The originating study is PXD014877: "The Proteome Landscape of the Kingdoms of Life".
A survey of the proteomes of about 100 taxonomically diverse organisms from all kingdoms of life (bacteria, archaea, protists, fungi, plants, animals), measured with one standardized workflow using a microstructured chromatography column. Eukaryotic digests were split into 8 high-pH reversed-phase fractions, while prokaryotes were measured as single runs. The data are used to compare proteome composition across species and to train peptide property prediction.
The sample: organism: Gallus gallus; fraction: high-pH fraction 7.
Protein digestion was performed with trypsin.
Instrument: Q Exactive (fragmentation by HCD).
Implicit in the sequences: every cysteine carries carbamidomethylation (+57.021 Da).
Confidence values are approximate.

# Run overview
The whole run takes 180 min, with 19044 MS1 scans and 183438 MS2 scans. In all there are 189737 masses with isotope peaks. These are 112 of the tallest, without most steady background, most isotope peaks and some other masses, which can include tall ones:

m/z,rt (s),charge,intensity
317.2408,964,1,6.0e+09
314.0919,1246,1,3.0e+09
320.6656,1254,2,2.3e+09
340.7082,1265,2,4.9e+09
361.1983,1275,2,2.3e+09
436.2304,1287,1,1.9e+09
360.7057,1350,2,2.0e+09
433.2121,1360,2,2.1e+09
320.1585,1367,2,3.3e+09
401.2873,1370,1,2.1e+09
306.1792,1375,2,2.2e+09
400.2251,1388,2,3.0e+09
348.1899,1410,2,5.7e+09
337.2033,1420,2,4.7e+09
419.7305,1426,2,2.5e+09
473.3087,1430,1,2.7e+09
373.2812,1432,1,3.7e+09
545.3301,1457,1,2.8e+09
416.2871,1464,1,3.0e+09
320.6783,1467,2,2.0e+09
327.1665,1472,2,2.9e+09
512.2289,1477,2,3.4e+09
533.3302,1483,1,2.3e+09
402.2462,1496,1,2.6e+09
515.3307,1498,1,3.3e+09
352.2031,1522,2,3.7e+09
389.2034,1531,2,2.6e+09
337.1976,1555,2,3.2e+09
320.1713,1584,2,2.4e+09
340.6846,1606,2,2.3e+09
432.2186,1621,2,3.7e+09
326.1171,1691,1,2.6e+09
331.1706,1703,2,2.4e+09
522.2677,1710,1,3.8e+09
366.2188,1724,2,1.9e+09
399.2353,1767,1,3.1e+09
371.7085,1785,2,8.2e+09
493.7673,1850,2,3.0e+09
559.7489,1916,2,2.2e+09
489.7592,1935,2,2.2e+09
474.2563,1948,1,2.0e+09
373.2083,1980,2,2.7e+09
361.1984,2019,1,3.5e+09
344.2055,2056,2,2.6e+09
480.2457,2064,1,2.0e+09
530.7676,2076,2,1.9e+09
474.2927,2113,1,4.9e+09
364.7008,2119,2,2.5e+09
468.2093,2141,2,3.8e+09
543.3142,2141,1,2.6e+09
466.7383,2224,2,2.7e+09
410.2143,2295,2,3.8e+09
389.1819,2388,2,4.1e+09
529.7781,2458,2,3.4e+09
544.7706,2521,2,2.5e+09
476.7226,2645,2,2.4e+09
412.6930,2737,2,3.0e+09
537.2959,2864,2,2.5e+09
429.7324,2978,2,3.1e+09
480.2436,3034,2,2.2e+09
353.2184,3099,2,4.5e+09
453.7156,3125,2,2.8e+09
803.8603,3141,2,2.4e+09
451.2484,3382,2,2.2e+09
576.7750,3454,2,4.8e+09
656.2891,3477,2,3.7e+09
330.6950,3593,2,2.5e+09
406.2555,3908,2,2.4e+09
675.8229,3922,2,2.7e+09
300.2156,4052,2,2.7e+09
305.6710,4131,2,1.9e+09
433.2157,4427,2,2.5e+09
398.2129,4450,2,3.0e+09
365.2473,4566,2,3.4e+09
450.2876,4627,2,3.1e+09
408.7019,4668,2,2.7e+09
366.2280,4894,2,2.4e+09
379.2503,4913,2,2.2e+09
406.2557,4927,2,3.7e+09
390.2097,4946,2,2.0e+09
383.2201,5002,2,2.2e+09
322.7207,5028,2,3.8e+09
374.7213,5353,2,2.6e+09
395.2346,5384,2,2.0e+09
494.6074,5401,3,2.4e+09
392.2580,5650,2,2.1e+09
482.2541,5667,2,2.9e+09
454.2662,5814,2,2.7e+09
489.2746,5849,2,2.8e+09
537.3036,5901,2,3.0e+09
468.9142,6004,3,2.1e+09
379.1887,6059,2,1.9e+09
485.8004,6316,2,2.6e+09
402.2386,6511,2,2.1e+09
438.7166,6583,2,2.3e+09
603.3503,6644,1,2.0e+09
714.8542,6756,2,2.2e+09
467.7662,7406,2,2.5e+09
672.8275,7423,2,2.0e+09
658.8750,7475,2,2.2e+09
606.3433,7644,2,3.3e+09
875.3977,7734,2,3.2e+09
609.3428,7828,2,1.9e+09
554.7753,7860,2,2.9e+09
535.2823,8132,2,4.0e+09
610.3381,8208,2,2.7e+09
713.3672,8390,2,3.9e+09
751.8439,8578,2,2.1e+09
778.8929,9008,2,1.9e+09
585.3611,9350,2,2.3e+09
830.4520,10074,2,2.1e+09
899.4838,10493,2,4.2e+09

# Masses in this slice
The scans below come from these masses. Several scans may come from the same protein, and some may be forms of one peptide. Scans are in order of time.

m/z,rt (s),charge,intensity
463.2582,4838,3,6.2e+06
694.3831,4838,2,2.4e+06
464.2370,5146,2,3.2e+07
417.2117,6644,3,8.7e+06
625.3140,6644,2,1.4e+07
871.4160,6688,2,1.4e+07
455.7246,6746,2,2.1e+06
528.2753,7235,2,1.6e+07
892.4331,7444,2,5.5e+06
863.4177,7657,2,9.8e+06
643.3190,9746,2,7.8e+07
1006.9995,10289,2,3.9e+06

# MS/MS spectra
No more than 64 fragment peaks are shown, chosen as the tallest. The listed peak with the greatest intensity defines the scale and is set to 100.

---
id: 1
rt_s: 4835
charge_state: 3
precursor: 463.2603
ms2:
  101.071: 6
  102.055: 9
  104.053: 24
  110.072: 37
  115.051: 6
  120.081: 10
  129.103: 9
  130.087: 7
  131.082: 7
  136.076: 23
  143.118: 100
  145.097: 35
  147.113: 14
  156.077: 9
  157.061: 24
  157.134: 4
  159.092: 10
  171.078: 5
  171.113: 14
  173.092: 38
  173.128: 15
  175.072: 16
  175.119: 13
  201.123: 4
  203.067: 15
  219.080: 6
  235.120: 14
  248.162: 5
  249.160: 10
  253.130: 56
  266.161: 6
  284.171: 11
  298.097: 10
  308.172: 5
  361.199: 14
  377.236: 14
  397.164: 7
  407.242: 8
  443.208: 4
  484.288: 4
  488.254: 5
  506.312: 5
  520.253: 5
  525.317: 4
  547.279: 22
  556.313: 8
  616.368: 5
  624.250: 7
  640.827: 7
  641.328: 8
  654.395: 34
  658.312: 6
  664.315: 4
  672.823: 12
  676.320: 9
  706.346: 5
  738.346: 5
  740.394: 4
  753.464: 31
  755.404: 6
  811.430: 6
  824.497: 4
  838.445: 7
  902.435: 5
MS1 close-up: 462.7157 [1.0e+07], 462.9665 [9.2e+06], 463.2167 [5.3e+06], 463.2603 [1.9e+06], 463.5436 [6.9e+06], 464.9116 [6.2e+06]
Marked peaks:
| m/z | ion |
|---|---|
| 147.113 | y1 +K |
| 616.368 | y5 |
| 556.313 | y10++ |
| 129.103 | y1-H2O |
| 130.087 | y1-NH3 |
| 249.160 | a2 |
| 101.071 | imm Q |
| 110.072 | imm H |
| 136.076 | imm Y |
Best match: LYTSGHIILQDK, 85%; else something else, 15%
Source protein: 28S rRNA (cytosine-C(5))-methyltransferase (NSUN5, A0A8V1AML9)

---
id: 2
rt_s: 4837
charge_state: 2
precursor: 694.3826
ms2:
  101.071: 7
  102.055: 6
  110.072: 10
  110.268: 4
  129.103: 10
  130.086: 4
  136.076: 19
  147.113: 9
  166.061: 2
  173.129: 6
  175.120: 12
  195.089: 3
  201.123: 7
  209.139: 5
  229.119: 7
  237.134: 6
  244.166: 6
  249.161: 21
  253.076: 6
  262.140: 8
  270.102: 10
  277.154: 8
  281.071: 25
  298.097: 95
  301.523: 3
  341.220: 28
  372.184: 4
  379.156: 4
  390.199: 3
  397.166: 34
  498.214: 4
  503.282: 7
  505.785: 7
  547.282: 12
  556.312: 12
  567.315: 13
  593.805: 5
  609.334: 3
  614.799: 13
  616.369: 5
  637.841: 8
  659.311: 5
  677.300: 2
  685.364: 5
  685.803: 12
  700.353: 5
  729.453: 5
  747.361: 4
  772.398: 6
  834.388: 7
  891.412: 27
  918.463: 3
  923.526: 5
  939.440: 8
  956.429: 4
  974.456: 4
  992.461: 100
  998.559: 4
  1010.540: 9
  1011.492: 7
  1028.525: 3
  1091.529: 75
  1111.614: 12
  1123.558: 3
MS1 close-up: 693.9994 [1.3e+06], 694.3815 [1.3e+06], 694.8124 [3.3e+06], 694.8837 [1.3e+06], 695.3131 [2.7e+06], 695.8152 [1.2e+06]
The same neutral mass as scan 1, in a different charge state and at about the same time. The peaks in common include scan 1's y1, y5 and y10++.
Marked peaks:
| m/z | ion |
|---|---|
| 147.113 | y1 +K |
| 262.140 | y2 +D |
| 390.199 | y3 +Q |
| 503.282 | y4 +L |
| 616.369 | y5 +I |
| 729.453 | y6 +I |
| 923.526 | y8 +GH |
| 505.785 | y9++ +S |
| 1111.614 | y10 +T |
| 556.312 | y10++ |
| 637.841 | y11++ +Y |
| 277.154 | b2 +LY |
| 659.311 | b6 |
| 772.398 | b7 +I |
| 998.559 | b9 +IL |
| 129.103 | y1-H2O |
| 130.086 | y1-NH3 |
| 372.184 | y3-H2O |
| 249.161 | a2 |
| 101.071 | imm Q |
| 110.072 | imm H |
| 136.076 | imm Y |
Best match: LYTSGHIILQDK, 99%
Source protein: 28S rRNA (cytosine-C(5))-methyltransferase (NSUN5, A0A8V1AML9)

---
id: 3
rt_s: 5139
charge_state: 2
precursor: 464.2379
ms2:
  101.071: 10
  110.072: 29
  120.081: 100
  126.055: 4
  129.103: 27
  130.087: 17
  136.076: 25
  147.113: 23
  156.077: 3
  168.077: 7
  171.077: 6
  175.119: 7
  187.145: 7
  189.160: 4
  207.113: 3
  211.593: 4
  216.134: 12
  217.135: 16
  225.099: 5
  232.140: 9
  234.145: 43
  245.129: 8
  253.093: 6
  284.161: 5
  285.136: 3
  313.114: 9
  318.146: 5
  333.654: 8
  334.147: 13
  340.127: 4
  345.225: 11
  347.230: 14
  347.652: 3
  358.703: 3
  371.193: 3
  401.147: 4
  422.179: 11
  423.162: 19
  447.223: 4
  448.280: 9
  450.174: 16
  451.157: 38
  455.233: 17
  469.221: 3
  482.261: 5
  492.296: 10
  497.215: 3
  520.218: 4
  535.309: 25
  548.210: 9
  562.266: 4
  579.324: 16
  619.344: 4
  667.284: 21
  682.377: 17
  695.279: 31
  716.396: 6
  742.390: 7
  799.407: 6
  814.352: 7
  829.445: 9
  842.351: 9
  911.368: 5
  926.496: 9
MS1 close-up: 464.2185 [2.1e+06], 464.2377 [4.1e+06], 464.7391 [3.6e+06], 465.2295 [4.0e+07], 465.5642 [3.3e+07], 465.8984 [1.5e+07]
Marked peaks:
| m/z | ion |
|---|---|
| 175.119 | y1 +R |
| 232.140 | y2 +G |
| 345.225 | y3 +L |
| 492.296 | y4 +F |
| 579.324 | y5 +S |
| 742.390 | y6 +Y |
| 799.407 | y7 +G |
| 168.077 | b2-H2O |
| 101.071 | a1 |
| 455.233 | prec-H2O++ |
| 120.081 | imm F |
| 136.076 | imm Y |
Best match: QGYSFLGR, 99%
Source protein: 28S rRNA (cytosine-C(5))-methyltransferase (NSUN5, A0A8V1AML9)

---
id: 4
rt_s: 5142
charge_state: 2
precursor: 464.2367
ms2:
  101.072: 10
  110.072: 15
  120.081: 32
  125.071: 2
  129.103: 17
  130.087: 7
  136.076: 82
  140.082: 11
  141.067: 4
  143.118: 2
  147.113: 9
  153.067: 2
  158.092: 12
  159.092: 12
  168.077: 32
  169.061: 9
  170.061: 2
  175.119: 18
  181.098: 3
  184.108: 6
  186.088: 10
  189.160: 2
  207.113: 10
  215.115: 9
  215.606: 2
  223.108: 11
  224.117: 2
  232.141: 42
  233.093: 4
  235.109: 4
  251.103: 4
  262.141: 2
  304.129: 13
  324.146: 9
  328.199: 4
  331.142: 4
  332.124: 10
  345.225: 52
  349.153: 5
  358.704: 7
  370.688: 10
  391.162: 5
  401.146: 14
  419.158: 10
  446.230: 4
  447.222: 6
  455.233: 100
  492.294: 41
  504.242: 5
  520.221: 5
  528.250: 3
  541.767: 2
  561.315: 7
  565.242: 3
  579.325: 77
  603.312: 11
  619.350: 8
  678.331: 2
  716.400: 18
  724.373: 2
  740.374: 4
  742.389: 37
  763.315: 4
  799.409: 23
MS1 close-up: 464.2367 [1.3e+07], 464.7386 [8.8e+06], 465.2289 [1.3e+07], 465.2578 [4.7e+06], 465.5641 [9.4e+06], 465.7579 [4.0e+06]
Same precursor as scan 3 and at about the same time. Shared peaks include that scan's y1, y2, y3, y4, y5, y6 and y7.
Marked peaks:
| m/z | ion |
|---|---|
| 175.119 | y1 +R |
| 232.141 | y2 +G |
| 345.225 | y3 +L |
| 492.294 | y4 +F |
| 579.325 | y5 +S |
| 742.389 | y6 +Y |
| 799.409 | y7 +G |
| 186.088 | b2 +QG |
| 349.153 | b3 +Y |
| 215.115 | y2-NH3 |
| 328.199 | y3-NH3 |
| 561.315 | y5-H2O |
| 724.373 | y6-H2O |
| 168.077 | b2-H2O |
| 169.061 | b2-NH3 |
| 331.142 | b3-H2O |
| 332.124 | b3-NH3 |
| 419.158 | b4-NH3 |
| 565.242 | b5-H2O |
| 678.331 | b6-H2O |
| 101.072 | a1 |
| 158.092 | a2 |
| 455.233 | prec-H2O++ |
| 207.113 | int(SF-CO) |
| 223.108 | int(YS-CO) |
| 233.093 | int(YS-H2O) |
| 235.109 | int(SF) |
| 251.103 | int(YS) |
| 120.081 | imm F |
| 136.076 | imm Y |
Best match: QGYSFLGR, 99%
Source protein: 28S rRNA (cytosine-C(5))-methyltransferase (NSUN5, A0A8V1AML9)

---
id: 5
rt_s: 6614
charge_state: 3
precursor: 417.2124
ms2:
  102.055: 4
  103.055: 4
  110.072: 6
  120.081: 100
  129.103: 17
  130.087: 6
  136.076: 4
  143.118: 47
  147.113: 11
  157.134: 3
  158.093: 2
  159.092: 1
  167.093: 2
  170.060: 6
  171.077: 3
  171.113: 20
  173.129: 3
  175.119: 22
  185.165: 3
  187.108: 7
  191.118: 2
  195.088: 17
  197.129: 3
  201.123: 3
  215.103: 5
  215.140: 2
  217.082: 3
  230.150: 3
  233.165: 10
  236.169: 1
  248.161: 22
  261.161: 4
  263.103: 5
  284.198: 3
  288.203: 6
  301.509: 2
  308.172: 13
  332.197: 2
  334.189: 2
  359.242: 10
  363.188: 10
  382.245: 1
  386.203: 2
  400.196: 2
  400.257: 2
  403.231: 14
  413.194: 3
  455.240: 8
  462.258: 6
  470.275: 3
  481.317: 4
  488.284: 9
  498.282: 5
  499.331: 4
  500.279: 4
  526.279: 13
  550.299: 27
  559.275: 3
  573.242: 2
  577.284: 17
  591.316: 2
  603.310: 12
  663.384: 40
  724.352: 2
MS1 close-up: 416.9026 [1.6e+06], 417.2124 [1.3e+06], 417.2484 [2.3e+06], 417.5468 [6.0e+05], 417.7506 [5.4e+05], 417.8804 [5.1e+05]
Marked peaks:
| m/z | ion |
|---|---|
| 147.113 | y1 +K |
| 248.161 | y2 +T |
| 363.188 | y3 +D |
| 462.258 | y4 +V |
| 577.284 | y5 +D |
| 724.352 | y6 +F |
| 195.088 | b2 +GH |
| 308.172 | b3 +I |
| 455.240 | b4 +F |
| 526.279 | b5 +A |
| 129.103 | y1-H2O |
| 130.087 | y1-NH3 |
| 230.150 | y2-H2O |
| 559.275 | y5-H2O |
| 167.093 | a2 |
| 498.282 | a5 |
| 187.108 | int(DV-CO) |
| 215.103 | int(DV) |
| 217.082 | int(DT) |
| 233.165 | int(IF-CO) |
| 261.161 | int(IF) |
| 263.103 | int(FD) |
| 332.197 | int(IFA) |
| 110.072 | imm H |
| 120.081 | imm F |
Best match: GHIFAFDVDTK, 99%
Source protein: 28S rRNA (cytosine-C(5))-methyltransferase (NSUN5, A0A8V1AML9)

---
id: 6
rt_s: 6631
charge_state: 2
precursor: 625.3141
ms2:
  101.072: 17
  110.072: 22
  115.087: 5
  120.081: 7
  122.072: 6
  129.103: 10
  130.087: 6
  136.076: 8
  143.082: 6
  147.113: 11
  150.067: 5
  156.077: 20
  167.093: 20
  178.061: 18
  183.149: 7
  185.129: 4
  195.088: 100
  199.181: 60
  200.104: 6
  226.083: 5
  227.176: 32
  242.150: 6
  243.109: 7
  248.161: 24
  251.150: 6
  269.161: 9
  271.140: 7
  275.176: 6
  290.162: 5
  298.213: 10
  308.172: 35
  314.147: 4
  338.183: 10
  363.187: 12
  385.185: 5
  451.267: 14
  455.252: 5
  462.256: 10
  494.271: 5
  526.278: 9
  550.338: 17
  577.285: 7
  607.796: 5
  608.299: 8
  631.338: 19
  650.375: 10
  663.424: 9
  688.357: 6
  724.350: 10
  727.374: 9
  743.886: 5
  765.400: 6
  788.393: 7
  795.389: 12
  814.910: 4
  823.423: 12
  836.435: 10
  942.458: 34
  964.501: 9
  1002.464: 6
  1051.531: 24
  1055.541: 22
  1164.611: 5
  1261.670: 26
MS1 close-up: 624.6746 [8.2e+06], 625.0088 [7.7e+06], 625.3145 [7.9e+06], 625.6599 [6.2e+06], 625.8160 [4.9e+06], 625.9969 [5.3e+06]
Same neutral mass as scan 5, at another charge and at about the same time. The peaks in common include scan 5's b3, b5, y1, y2, y3, y4, y5 and y6.
Marked peaks:
| m/z | ion |
|---|---|
| 147.113 | y1 +K |
| 248.161 | y2 +T |
| 363.187 | y3 +D |
| 462.256 | y4 +V |
| 577.285 | y5 +D |
| 724.350 | y6 +F |
| 795.389 | y7 +A |
| 942.458 | y8 +F |
| 1055.541 | y9 +I |
| 195.088 | b2 +GH |
| 308.172 | b3 +I |
| 526.278 | b5 +FA |
| 1002.464 | b9 |
| 129.103 | y1-H2O |
| 130.087 | y1-NH3 |
| 290.162 | b3-H2O |
| 167.093 | a2 |
| 251.150 | int(HI) |
| 110.072 | imm H |
| 120.081 | imm F |
Best match: GHIFAFDVDTK, 99%
Source protein: 28S rRNA (cytosine-C(5))-methyltransferase (NSUN5, A0A8V1AML9)

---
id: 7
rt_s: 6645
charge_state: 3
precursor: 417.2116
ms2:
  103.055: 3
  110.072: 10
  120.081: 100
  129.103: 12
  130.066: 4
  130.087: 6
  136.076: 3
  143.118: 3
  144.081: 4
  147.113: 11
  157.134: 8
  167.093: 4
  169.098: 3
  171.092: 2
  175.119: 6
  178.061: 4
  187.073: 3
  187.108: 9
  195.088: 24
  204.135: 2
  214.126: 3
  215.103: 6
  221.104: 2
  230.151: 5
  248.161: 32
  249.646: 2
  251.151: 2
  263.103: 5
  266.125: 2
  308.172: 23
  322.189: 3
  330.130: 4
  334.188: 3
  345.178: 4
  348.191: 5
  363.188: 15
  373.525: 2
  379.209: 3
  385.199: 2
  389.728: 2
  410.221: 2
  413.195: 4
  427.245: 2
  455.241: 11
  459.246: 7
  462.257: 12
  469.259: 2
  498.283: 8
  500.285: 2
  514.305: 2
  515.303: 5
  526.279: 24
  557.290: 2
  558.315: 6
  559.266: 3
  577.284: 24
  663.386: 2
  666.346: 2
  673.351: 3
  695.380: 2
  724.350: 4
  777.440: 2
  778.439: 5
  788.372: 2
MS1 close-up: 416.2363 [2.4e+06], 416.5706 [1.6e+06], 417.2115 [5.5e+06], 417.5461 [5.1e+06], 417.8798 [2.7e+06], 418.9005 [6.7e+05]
The same neutral mass as scan 6, at another charge and at about the same time. Shared peaks include scan 6's b3, b5, y1, y2, y3, y4, y5 and y6.
Marked peaks:
| m/z | ion |
|---|---|
| 147.113 | y1 +K |
| 248.161 | y2 +T |
| 363.188 | y3 +D |
| 462.257 | y4 +V |
| 577.284 | y5 +D |
| 724.350 | y6 +F |
| 195.088 | b2 +GH |
| 308.172 | b3 +I |
| 455.241 | b4 +F |
| 526.279 | b5 +A |
| 673.351 | b6 +F |
| 788.372 | b7 +D |
| 129.103 | y1-H2O |
| 130.087 | y1-NH3 |
| 230.151 | y2-H2O |
| 345.178 | y3-H2O |
| 167.093 | a2 |
| 427.245 | a4 |
| 498.283 | a5 |
| 187.108 | int(DV-CO) |
| 215.103 | int(DV) |
| 251.151 | int(HI) |
| 263.103 | int(FD) |
| 330.130 | int(DVD) |
| 469.259 | int(HIFA) |
| 110.072 | imm H |
| 120.081 | imm F |
Best match: GHIFAFDVDTK, 99%
Source protein: 28S rRNA (cytosine-C(5))-methyltransferase (NSUN5, A0A8V1AML9)

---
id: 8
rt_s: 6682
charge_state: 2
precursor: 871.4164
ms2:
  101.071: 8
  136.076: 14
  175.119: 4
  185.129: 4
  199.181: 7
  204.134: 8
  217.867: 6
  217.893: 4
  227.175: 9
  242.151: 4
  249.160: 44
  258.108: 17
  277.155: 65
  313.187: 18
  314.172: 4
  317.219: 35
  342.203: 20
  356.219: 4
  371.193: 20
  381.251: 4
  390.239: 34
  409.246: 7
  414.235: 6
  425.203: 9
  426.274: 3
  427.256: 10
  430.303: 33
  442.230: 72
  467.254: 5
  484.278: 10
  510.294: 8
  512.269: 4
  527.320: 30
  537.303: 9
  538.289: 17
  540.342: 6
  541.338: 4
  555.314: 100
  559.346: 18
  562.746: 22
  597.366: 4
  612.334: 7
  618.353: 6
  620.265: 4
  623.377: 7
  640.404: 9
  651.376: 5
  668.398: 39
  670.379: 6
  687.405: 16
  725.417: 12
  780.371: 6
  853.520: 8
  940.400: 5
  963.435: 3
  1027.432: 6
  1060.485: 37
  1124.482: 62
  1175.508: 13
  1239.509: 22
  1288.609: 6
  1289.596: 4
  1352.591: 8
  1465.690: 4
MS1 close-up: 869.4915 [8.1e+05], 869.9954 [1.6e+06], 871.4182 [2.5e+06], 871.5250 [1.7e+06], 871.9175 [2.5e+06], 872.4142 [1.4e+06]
Marked peaks:
| m/z | ion |
|---|---|
| 175.119 | y1 +R |
| 780.371 | y8 |
| 940.400 | y9 +C |
| 1027.432 | y10 +S |
| 1124.482 | y11 +P |
| 562.746 | y11++ |
| 1239.509 | y12 +D |
| 620.265 | y12++ |
| 1352.591 | y13 +L |
| 1465.690 | y14 +L |
| 277.155 | b2 +YI |
| 390.239 | b3 +L |
| 618.353 | b5 +LD |
| 963.435 | y10-CH4SO |
| 1060.485 | y11-CH4SO |
| 1175.508 | y12-CH4SO |
| 249.160 | a2 |
| 342.203 | int(LLD) |
| 136.076 | imm Y |
Best match: YILLDPSCSGSGM[+15.9949]VAR, 99%
Source protein: 28S rRNA (cytosine-C(5))-methyltransferase (NSUN5, A0A8V1AML9)

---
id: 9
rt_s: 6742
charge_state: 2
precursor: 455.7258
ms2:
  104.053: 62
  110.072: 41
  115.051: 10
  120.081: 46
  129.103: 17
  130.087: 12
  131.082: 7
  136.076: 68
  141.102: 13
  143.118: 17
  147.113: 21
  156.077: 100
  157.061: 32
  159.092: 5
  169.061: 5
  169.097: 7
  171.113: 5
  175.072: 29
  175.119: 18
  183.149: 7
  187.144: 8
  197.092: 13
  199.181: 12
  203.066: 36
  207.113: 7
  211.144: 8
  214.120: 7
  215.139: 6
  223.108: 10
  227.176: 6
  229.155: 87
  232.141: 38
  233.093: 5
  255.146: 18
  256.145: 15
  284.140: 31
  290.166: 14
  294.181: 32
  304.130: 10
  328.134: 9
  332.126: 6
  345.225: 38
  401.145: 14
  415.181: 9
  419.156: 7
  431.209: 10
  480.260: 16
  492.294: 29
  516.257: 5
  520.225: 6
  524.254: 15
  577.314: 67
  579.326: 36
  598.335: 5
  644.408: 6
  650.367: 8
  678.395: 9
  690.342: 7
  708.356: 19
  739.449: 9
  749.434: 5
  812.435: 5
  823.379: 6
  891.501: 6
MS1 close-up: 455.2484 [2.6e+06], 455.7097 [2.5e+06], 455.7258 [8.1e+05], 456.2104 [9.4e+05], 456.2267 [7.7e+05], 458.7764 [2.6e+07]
Compared with scan 4, this peptide measures about 17.02 Da lighter. The peaks in common include scan 4's y1, y2, y3, y4 and y5. Shifted by that mass: that scan's b2 to 169.061, b3 to 332.126.
Marked peaks:
| m/z | ion |
|---|---|
| 175.119 | y1 +R |
| 232.141 | y2 +G |
| 345.225 | y3 +L |
| 492.294 | y4 +F |
| 579.326 | y5 +S |
| 290.166 | y5++ |
| 169.061 | b2 +[-17.0265]-QG |
| 332.126 | b3 +Y |
| 419.156 | b4 +S |
| 401.145 | b4-H2O |
| 304.130 | a3 |
| 120.081 | imm F |
| 136.076 | imm Y |
Best match: [-17.0265]-QGYSFLGR, 99%
Source protein: 28S rRNA (cytosine-C(5))-methyltransferase (NSUN5, A0A8V1AML9)

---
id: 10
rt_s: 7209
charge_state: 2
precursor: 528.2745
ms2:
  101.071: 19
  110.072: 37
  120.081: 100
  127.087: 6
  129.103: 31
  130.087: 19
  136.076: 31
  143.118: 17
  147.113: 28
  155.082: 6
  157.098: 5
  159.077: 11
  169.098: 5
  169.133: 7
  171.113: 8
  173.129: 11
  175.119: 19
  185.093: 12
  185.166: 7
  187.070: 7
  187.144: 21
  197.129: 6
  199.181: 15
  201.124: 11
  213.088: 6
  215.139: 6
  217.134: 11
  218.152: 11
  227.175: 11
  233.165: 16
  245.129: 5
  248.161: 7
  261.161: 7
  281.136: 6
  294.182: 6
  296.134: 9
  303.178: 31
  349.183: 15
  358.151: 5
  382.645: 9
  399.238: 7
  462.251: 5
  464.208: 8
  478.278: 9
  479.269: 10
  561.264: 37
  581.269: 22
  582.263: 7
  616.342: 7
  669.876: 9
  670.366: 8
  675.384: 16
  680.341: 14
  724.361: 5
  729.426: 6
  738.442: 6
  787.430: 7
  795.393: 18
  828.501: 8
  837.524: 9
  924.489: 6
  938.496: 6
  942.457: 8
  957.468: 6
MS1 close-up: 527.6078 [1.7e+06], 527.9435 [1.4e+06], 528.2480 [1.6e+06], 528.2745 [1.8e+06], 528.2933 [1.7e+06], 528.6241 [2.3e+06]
Relative to scan 7, the neutral mass is about 194.08 Da lighter. The peaks in common include that scan's y1, y2, y4 and y6. Shifted by that mass: scan 7's b4 to 261.161 (b2 here), b6 to 479.269 (b4 here).
Marked peaks:
| m/z | ion |
|---|---|
| 147.113 | y1 +K |
| 248.161 | y2 +T |
| 462.251 | y4 +VD |
| 724.361 | y6 +FD |
| 795.393 | y7 +A |
| 942.457 | y8 +F |
| 261.161 | b2 +IF |
| 479.269 | b4 +AF |
| 129.103 | y1-H2O |
| 130.087 | y1-NH3 |
| 233.165 | a2 |
| 120.081 | imm F |
Best match: IFAFDVDTK, 99%
Source protein: 28S rRNA (cytosine-C(5))-methyltransferase (NSUN5, A0A8V1AML9)

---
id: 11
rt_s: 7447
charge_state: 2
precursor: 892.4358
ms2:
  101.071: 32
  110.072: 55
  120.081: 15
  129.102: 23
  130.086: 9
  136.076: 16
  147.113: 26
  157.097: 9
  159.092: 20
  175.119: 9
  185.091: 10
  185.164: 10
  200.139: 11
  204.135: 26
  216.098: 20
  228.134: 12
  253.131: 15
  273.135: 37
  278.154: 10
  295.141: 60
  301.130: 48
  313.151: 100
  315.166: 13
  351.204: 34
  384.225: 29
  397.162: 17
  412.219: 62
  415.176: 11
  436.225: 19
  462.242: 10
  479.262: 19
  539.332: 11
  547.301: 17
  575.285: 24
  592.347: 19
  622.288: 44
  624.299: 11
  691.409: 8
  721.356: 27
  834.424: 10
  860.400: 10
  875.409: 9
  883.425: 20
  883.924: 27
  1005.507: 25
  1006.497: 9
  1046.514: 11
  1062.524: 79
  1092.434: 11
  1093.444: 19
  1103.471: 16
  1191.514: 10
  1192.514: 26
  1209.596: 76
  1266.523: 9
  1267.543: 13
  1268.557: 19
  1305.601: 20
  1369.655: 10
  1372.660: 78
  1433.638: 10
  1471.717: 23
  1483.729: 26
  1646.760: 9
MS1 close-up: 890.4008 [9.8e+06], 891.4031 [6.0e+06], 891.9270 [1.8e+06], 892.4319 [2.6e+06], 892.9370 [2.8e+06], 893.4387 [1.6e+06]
Marked peaks:
| m/z | ion |
|---|---|
| 147.113 | y1 +K |
| 278.154 | y2 +M |
| 436.225 | y4 +SA |
| 622.288 | y6 +GE |
| 721.356 | y7 +V |
| 1005.507 | y10 +GNI |
| 1062.524 | y11 +G |
| 1209.596 | y12 +F |
| 1372.660 | y13 +Y |
| 1471.717 | y14 +V |
| 185.091 | b2 +PS |
| 313.151 | b3 +Q |
| 412.219 | b4 +V |
| 575.285 | b5 +Y |
| 129.102 | y1-H2O |
| 130.086 | y1-NH3 |
| 295.141 | b3-H2O |
| 157.097 | a2 |
| 384.225 | a4 |
| 883.924 | prec-NH3++ |
| 200.139 | int(QV-CO) |
| 216.098 | int(SQ) |
| 228.134 | int(QV) |
| 315.166 | int(SQV) |
| 101.071 | imm Q |
| 120.081 | imm F |
| 136.076 | imm Y |
Best match: PSQVYFGGNIVGESAMK, 99%
Source protein: Integrin alpha-6 (ITGA6, P26007)

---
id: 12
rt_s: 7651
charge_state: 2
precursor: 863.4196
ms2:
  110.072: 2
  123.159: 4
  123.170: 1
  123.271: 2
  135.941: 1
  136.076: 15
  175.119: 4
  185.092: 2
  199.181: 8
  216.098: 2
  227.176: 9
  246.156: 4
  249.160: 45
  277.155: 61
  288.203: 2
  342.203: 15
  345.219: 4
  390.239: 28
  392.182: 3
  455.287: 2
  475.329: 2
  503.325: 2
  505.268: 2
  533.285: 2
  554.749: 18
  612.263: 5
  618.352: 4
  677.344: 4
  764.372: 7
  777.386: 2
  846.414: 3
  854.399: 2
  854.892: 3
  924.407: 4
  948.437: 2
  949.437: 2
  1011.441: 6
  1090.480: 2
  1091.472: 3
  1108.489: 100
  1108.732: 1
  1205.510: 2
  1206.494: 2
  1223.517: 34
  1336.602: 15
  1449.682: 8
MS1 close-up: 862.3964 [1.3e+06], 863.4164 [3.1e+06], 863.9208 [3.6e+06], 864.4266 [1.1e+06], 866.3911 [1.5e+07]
Relative to scan 8, the neutral mass is about 15.99 Da lighter. Recurring here: that scan's b2, b3, b5 and y1. Shifted by that mass, divided by the ion's charge: scan 8's y8 to 764.372, y9 to 924.407, y10 to 1011.441, y11 to 1108.489, y11++ to 554.749.
Marked peaks:
| m/z | ion |
|---|---|
| 175.119 | y1 +R |
| 246.156 | y2 +A |
| 533.285 | y5 +GMV |
| 677.344 | y7 +GS |
| 764.372 | y8 +S |
| 924.407 | y9 +C |
| 1011.441 | y10 +S |
| 1108.489 | y11 +P |
| 554.749 | y11++ |
| 1223.517 | y12 +D |
| 612.263 | y12++ |
| 1336.602 | y13 +L |
| 1449.682 | y14 +L |
| 277.155 | b2 +YI |
| 390.239 | b3 +L |
| 503.325 | b4 +L |
| 618.352 | b5 +D |
| 1090.480 | y11-H2O |
| 1091.472 | y11-NH3 |
| 1205.510 | y12-H2O |
| 1206.494 | y12-NH3 |
| 249.160 | a2 |
| 475.329 | a4 |
| 185.092 | int(PS) |
| 199.181 | int(IL-CO) |
| 227.176 | int(IL) |
| 342.203 | int(LLD) |
| 455.287 | int(ILLD) |
| 136.076 | imm Y |
Best match: YILLDPSCSGSGMVAR, 99%
Source protein: 28S rRNA (cytosine-C(5))-methyltransferase (NSUN5, A0A8V1AML9)

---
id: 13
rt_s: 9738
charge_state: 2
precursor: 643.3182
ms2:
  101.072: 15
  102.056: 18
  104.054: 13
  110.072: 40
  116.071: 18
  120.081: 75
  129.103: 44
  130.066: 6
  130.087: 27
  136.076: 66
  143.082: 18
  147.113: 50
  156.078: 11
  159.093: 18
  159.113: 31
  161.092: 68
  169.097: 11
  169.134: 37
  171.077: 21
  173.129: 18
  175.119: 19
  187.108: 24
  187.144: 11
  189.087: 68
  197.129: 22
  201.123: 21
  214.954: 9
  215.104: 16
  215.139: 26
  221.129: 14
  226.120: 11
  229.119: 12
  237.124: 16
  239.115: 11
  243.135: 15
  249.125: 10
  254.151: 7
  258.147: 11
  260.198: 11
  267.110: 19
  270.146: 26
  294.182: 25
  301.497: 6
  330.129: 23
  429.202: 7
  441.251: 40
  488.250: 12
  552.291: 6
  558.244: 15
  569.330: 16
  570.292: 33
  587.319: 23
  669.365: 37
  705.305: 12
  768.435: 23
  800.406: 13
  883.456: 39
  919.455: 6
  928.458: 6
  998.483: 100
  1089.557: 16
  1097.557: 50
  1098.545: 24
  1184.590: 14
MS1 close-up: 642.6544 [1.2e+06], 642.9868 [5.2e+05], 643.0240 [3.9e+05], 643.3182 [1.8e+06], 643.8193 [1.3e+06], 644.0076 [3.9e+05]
Marked peaks:
| m/z | ion |
|---|---|
| 147.113 | y1 +K |
| 294.182 | y2 +F |
| 441.251 | y3 +F |
| 570.292 | y4 +E |
| 669.365 | y5 +V |
| 768.435 | y6 +V |
| 883.456 | y7 +D |
| 998.483 | y8 +D |
| 1097.557 | y9 +V |
| 1184.590 | y10 +S |
| 189.087 | b2 +TS |
| 129.103 | y1-H2O |
| 130.087 | y1-NH3 |
| 552.291 | y4-H2O |
| 171.077 | b2-H2O |
| 270.146 | b3-H2O |
| 161.092 | a2 |
| 159.113 | int(SV-CO) |
| 169.097 | int(SV-H2O) |
| 187.108 | int(SV) |
| 201.123 | int(VE-CO) |
| 215.104 | int(VD) |
| 229.119 | int(VE) |
| 330.129 | int(VDD) |
| 429.202 | int(VDDV) |
| 102.056 | imm E |
| 120.081 | imm F |
Best match: TSVDDVVEFFK, 99%
Source protein: 28S rRNA (cytosine-C(5))-methyltransferase (NSUN5, A0A8V1AML9)

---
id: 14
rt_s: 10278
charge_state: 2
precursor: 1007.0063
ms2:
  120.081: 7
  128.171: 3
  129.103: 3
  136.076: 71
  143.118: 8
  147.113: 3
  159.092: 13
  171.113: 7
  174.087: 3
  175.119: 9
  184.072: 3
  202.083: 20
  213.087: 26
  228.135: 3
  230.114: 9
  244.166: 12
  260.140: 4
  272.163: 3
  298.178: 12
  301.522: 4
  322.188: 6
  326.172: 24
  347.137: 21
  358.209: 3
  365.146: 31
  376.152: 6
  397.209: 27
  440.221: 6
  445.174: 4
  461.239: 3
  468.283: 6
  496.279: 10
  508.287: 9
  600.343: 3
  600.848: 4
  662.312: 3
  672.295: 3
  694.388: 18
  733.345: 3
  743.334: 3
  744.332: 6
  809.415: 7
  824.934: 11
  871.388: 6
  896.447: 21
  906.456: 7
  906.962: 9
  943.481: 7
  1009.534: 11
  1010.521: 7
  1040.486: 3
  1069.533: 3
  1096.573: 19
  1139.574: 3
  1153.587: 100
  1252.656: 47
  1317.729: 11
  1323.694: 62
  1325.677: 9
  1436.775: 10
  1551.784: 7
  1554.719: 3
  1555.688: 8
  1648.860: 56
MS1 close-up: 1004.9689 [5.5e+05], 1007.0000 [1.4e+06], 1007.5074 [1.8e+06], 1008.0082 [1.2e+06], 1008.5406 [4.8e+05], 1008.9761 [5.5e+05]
Marked peaks:
| m/z | ion |
|---|---|
| 175.119 | y1 +R |
| 322.188 | y2 +F |
| 508.287 | y4 +SV |
| 694.388 | y6 +SV |
| 809.415 | y7 +D |
| 896.447 | y8 +S |
| 1009.534 | y9 +L |
| 1096.573 | y10 +S |
| 1153.587 | y11 +G |
| 1252.656 | y12 +V |
| 1323.694 | y13 +A |
| 1436.775 | y14 +I |
| 1648.860 | y16 +PD |
| 824.934 | y16++ |
| 906.456 | y17++ +Y |
| 202.083 | b2 +NS |
| 365.146 | b3 +Y |
| 184.072 | b2-H2O |
| 347.137 | b3-H2O |
| 445.174 | b4-NH3 |
| 672.295 | b6-H2O |
| 743.334 | b7-H2O |
| 174.087 | a2 |
| 143.118 | int(AV-CO) |
| 171.113 | int(AV) |
| 213.087 | int(PD) |
| 228.135 | int(AVG) |
| 326.172 | int(PDI) |
| 376.152 | int(YPD) |
| 397.209 | int(PDIA) |
| 496.279 | int(PDIAV) |
| 120.081 | imm F |
| 136.076 | imm Y |
| 906.962 | y17++ isotope |
Best match: NSYPDIAVGSLSDSVSVFR, 90%
Source protein: Integrin alpha-6 (ITGA6, P26007)

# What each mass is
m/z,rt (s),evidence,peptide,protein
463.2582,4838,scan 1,LYTSGHIILQDK,NSUN5
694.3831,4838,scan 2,LYTSGHIILQDK,NSUN5
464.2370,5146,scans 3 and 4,QGYSFLGR,NSUN5
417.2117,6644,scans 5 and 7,GHIFAFDVDTK,NSUN5
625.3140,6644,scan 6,GHIFAFDVDTK,NSUN5
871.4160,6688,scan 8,YILLDPSCSGSGM[+15.9949]VAR,NSUN5
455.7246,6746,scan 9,[-17.0265]-QGYSFLGR,NSUN5
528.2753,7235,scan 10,IFAFDVDTK,NSUN5
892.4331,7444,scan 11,PSQVYFGGNIVGESAMK,ITGA6
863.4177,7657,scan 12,YILLDPSCSGSGMVAR,NSUN5
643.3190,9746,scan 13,TSVDDVVEFFK,NSUN5
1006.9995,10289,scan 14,NSYPDIAVGSLSDSVSVFR,ITGA6

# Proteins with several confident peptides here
- Scans 1, 2, 3, 4, 5, 6, 7, 8, 9, 10, 12 and 13: 6 peptides of 28S rRNA (cytosine-C(5))-methyltransferase (NSUN5, A0A8V1AML9). These scans cover residues 145-155, 157-164, 202-213, 252-262 and 301-316 of its 490 residues.
- Scans 11 and 14: 2 peptides of Integrin alpha-6 (ITGA6, P26007). These scans cover residues 442-460 and 804-820 of its 1072 residues.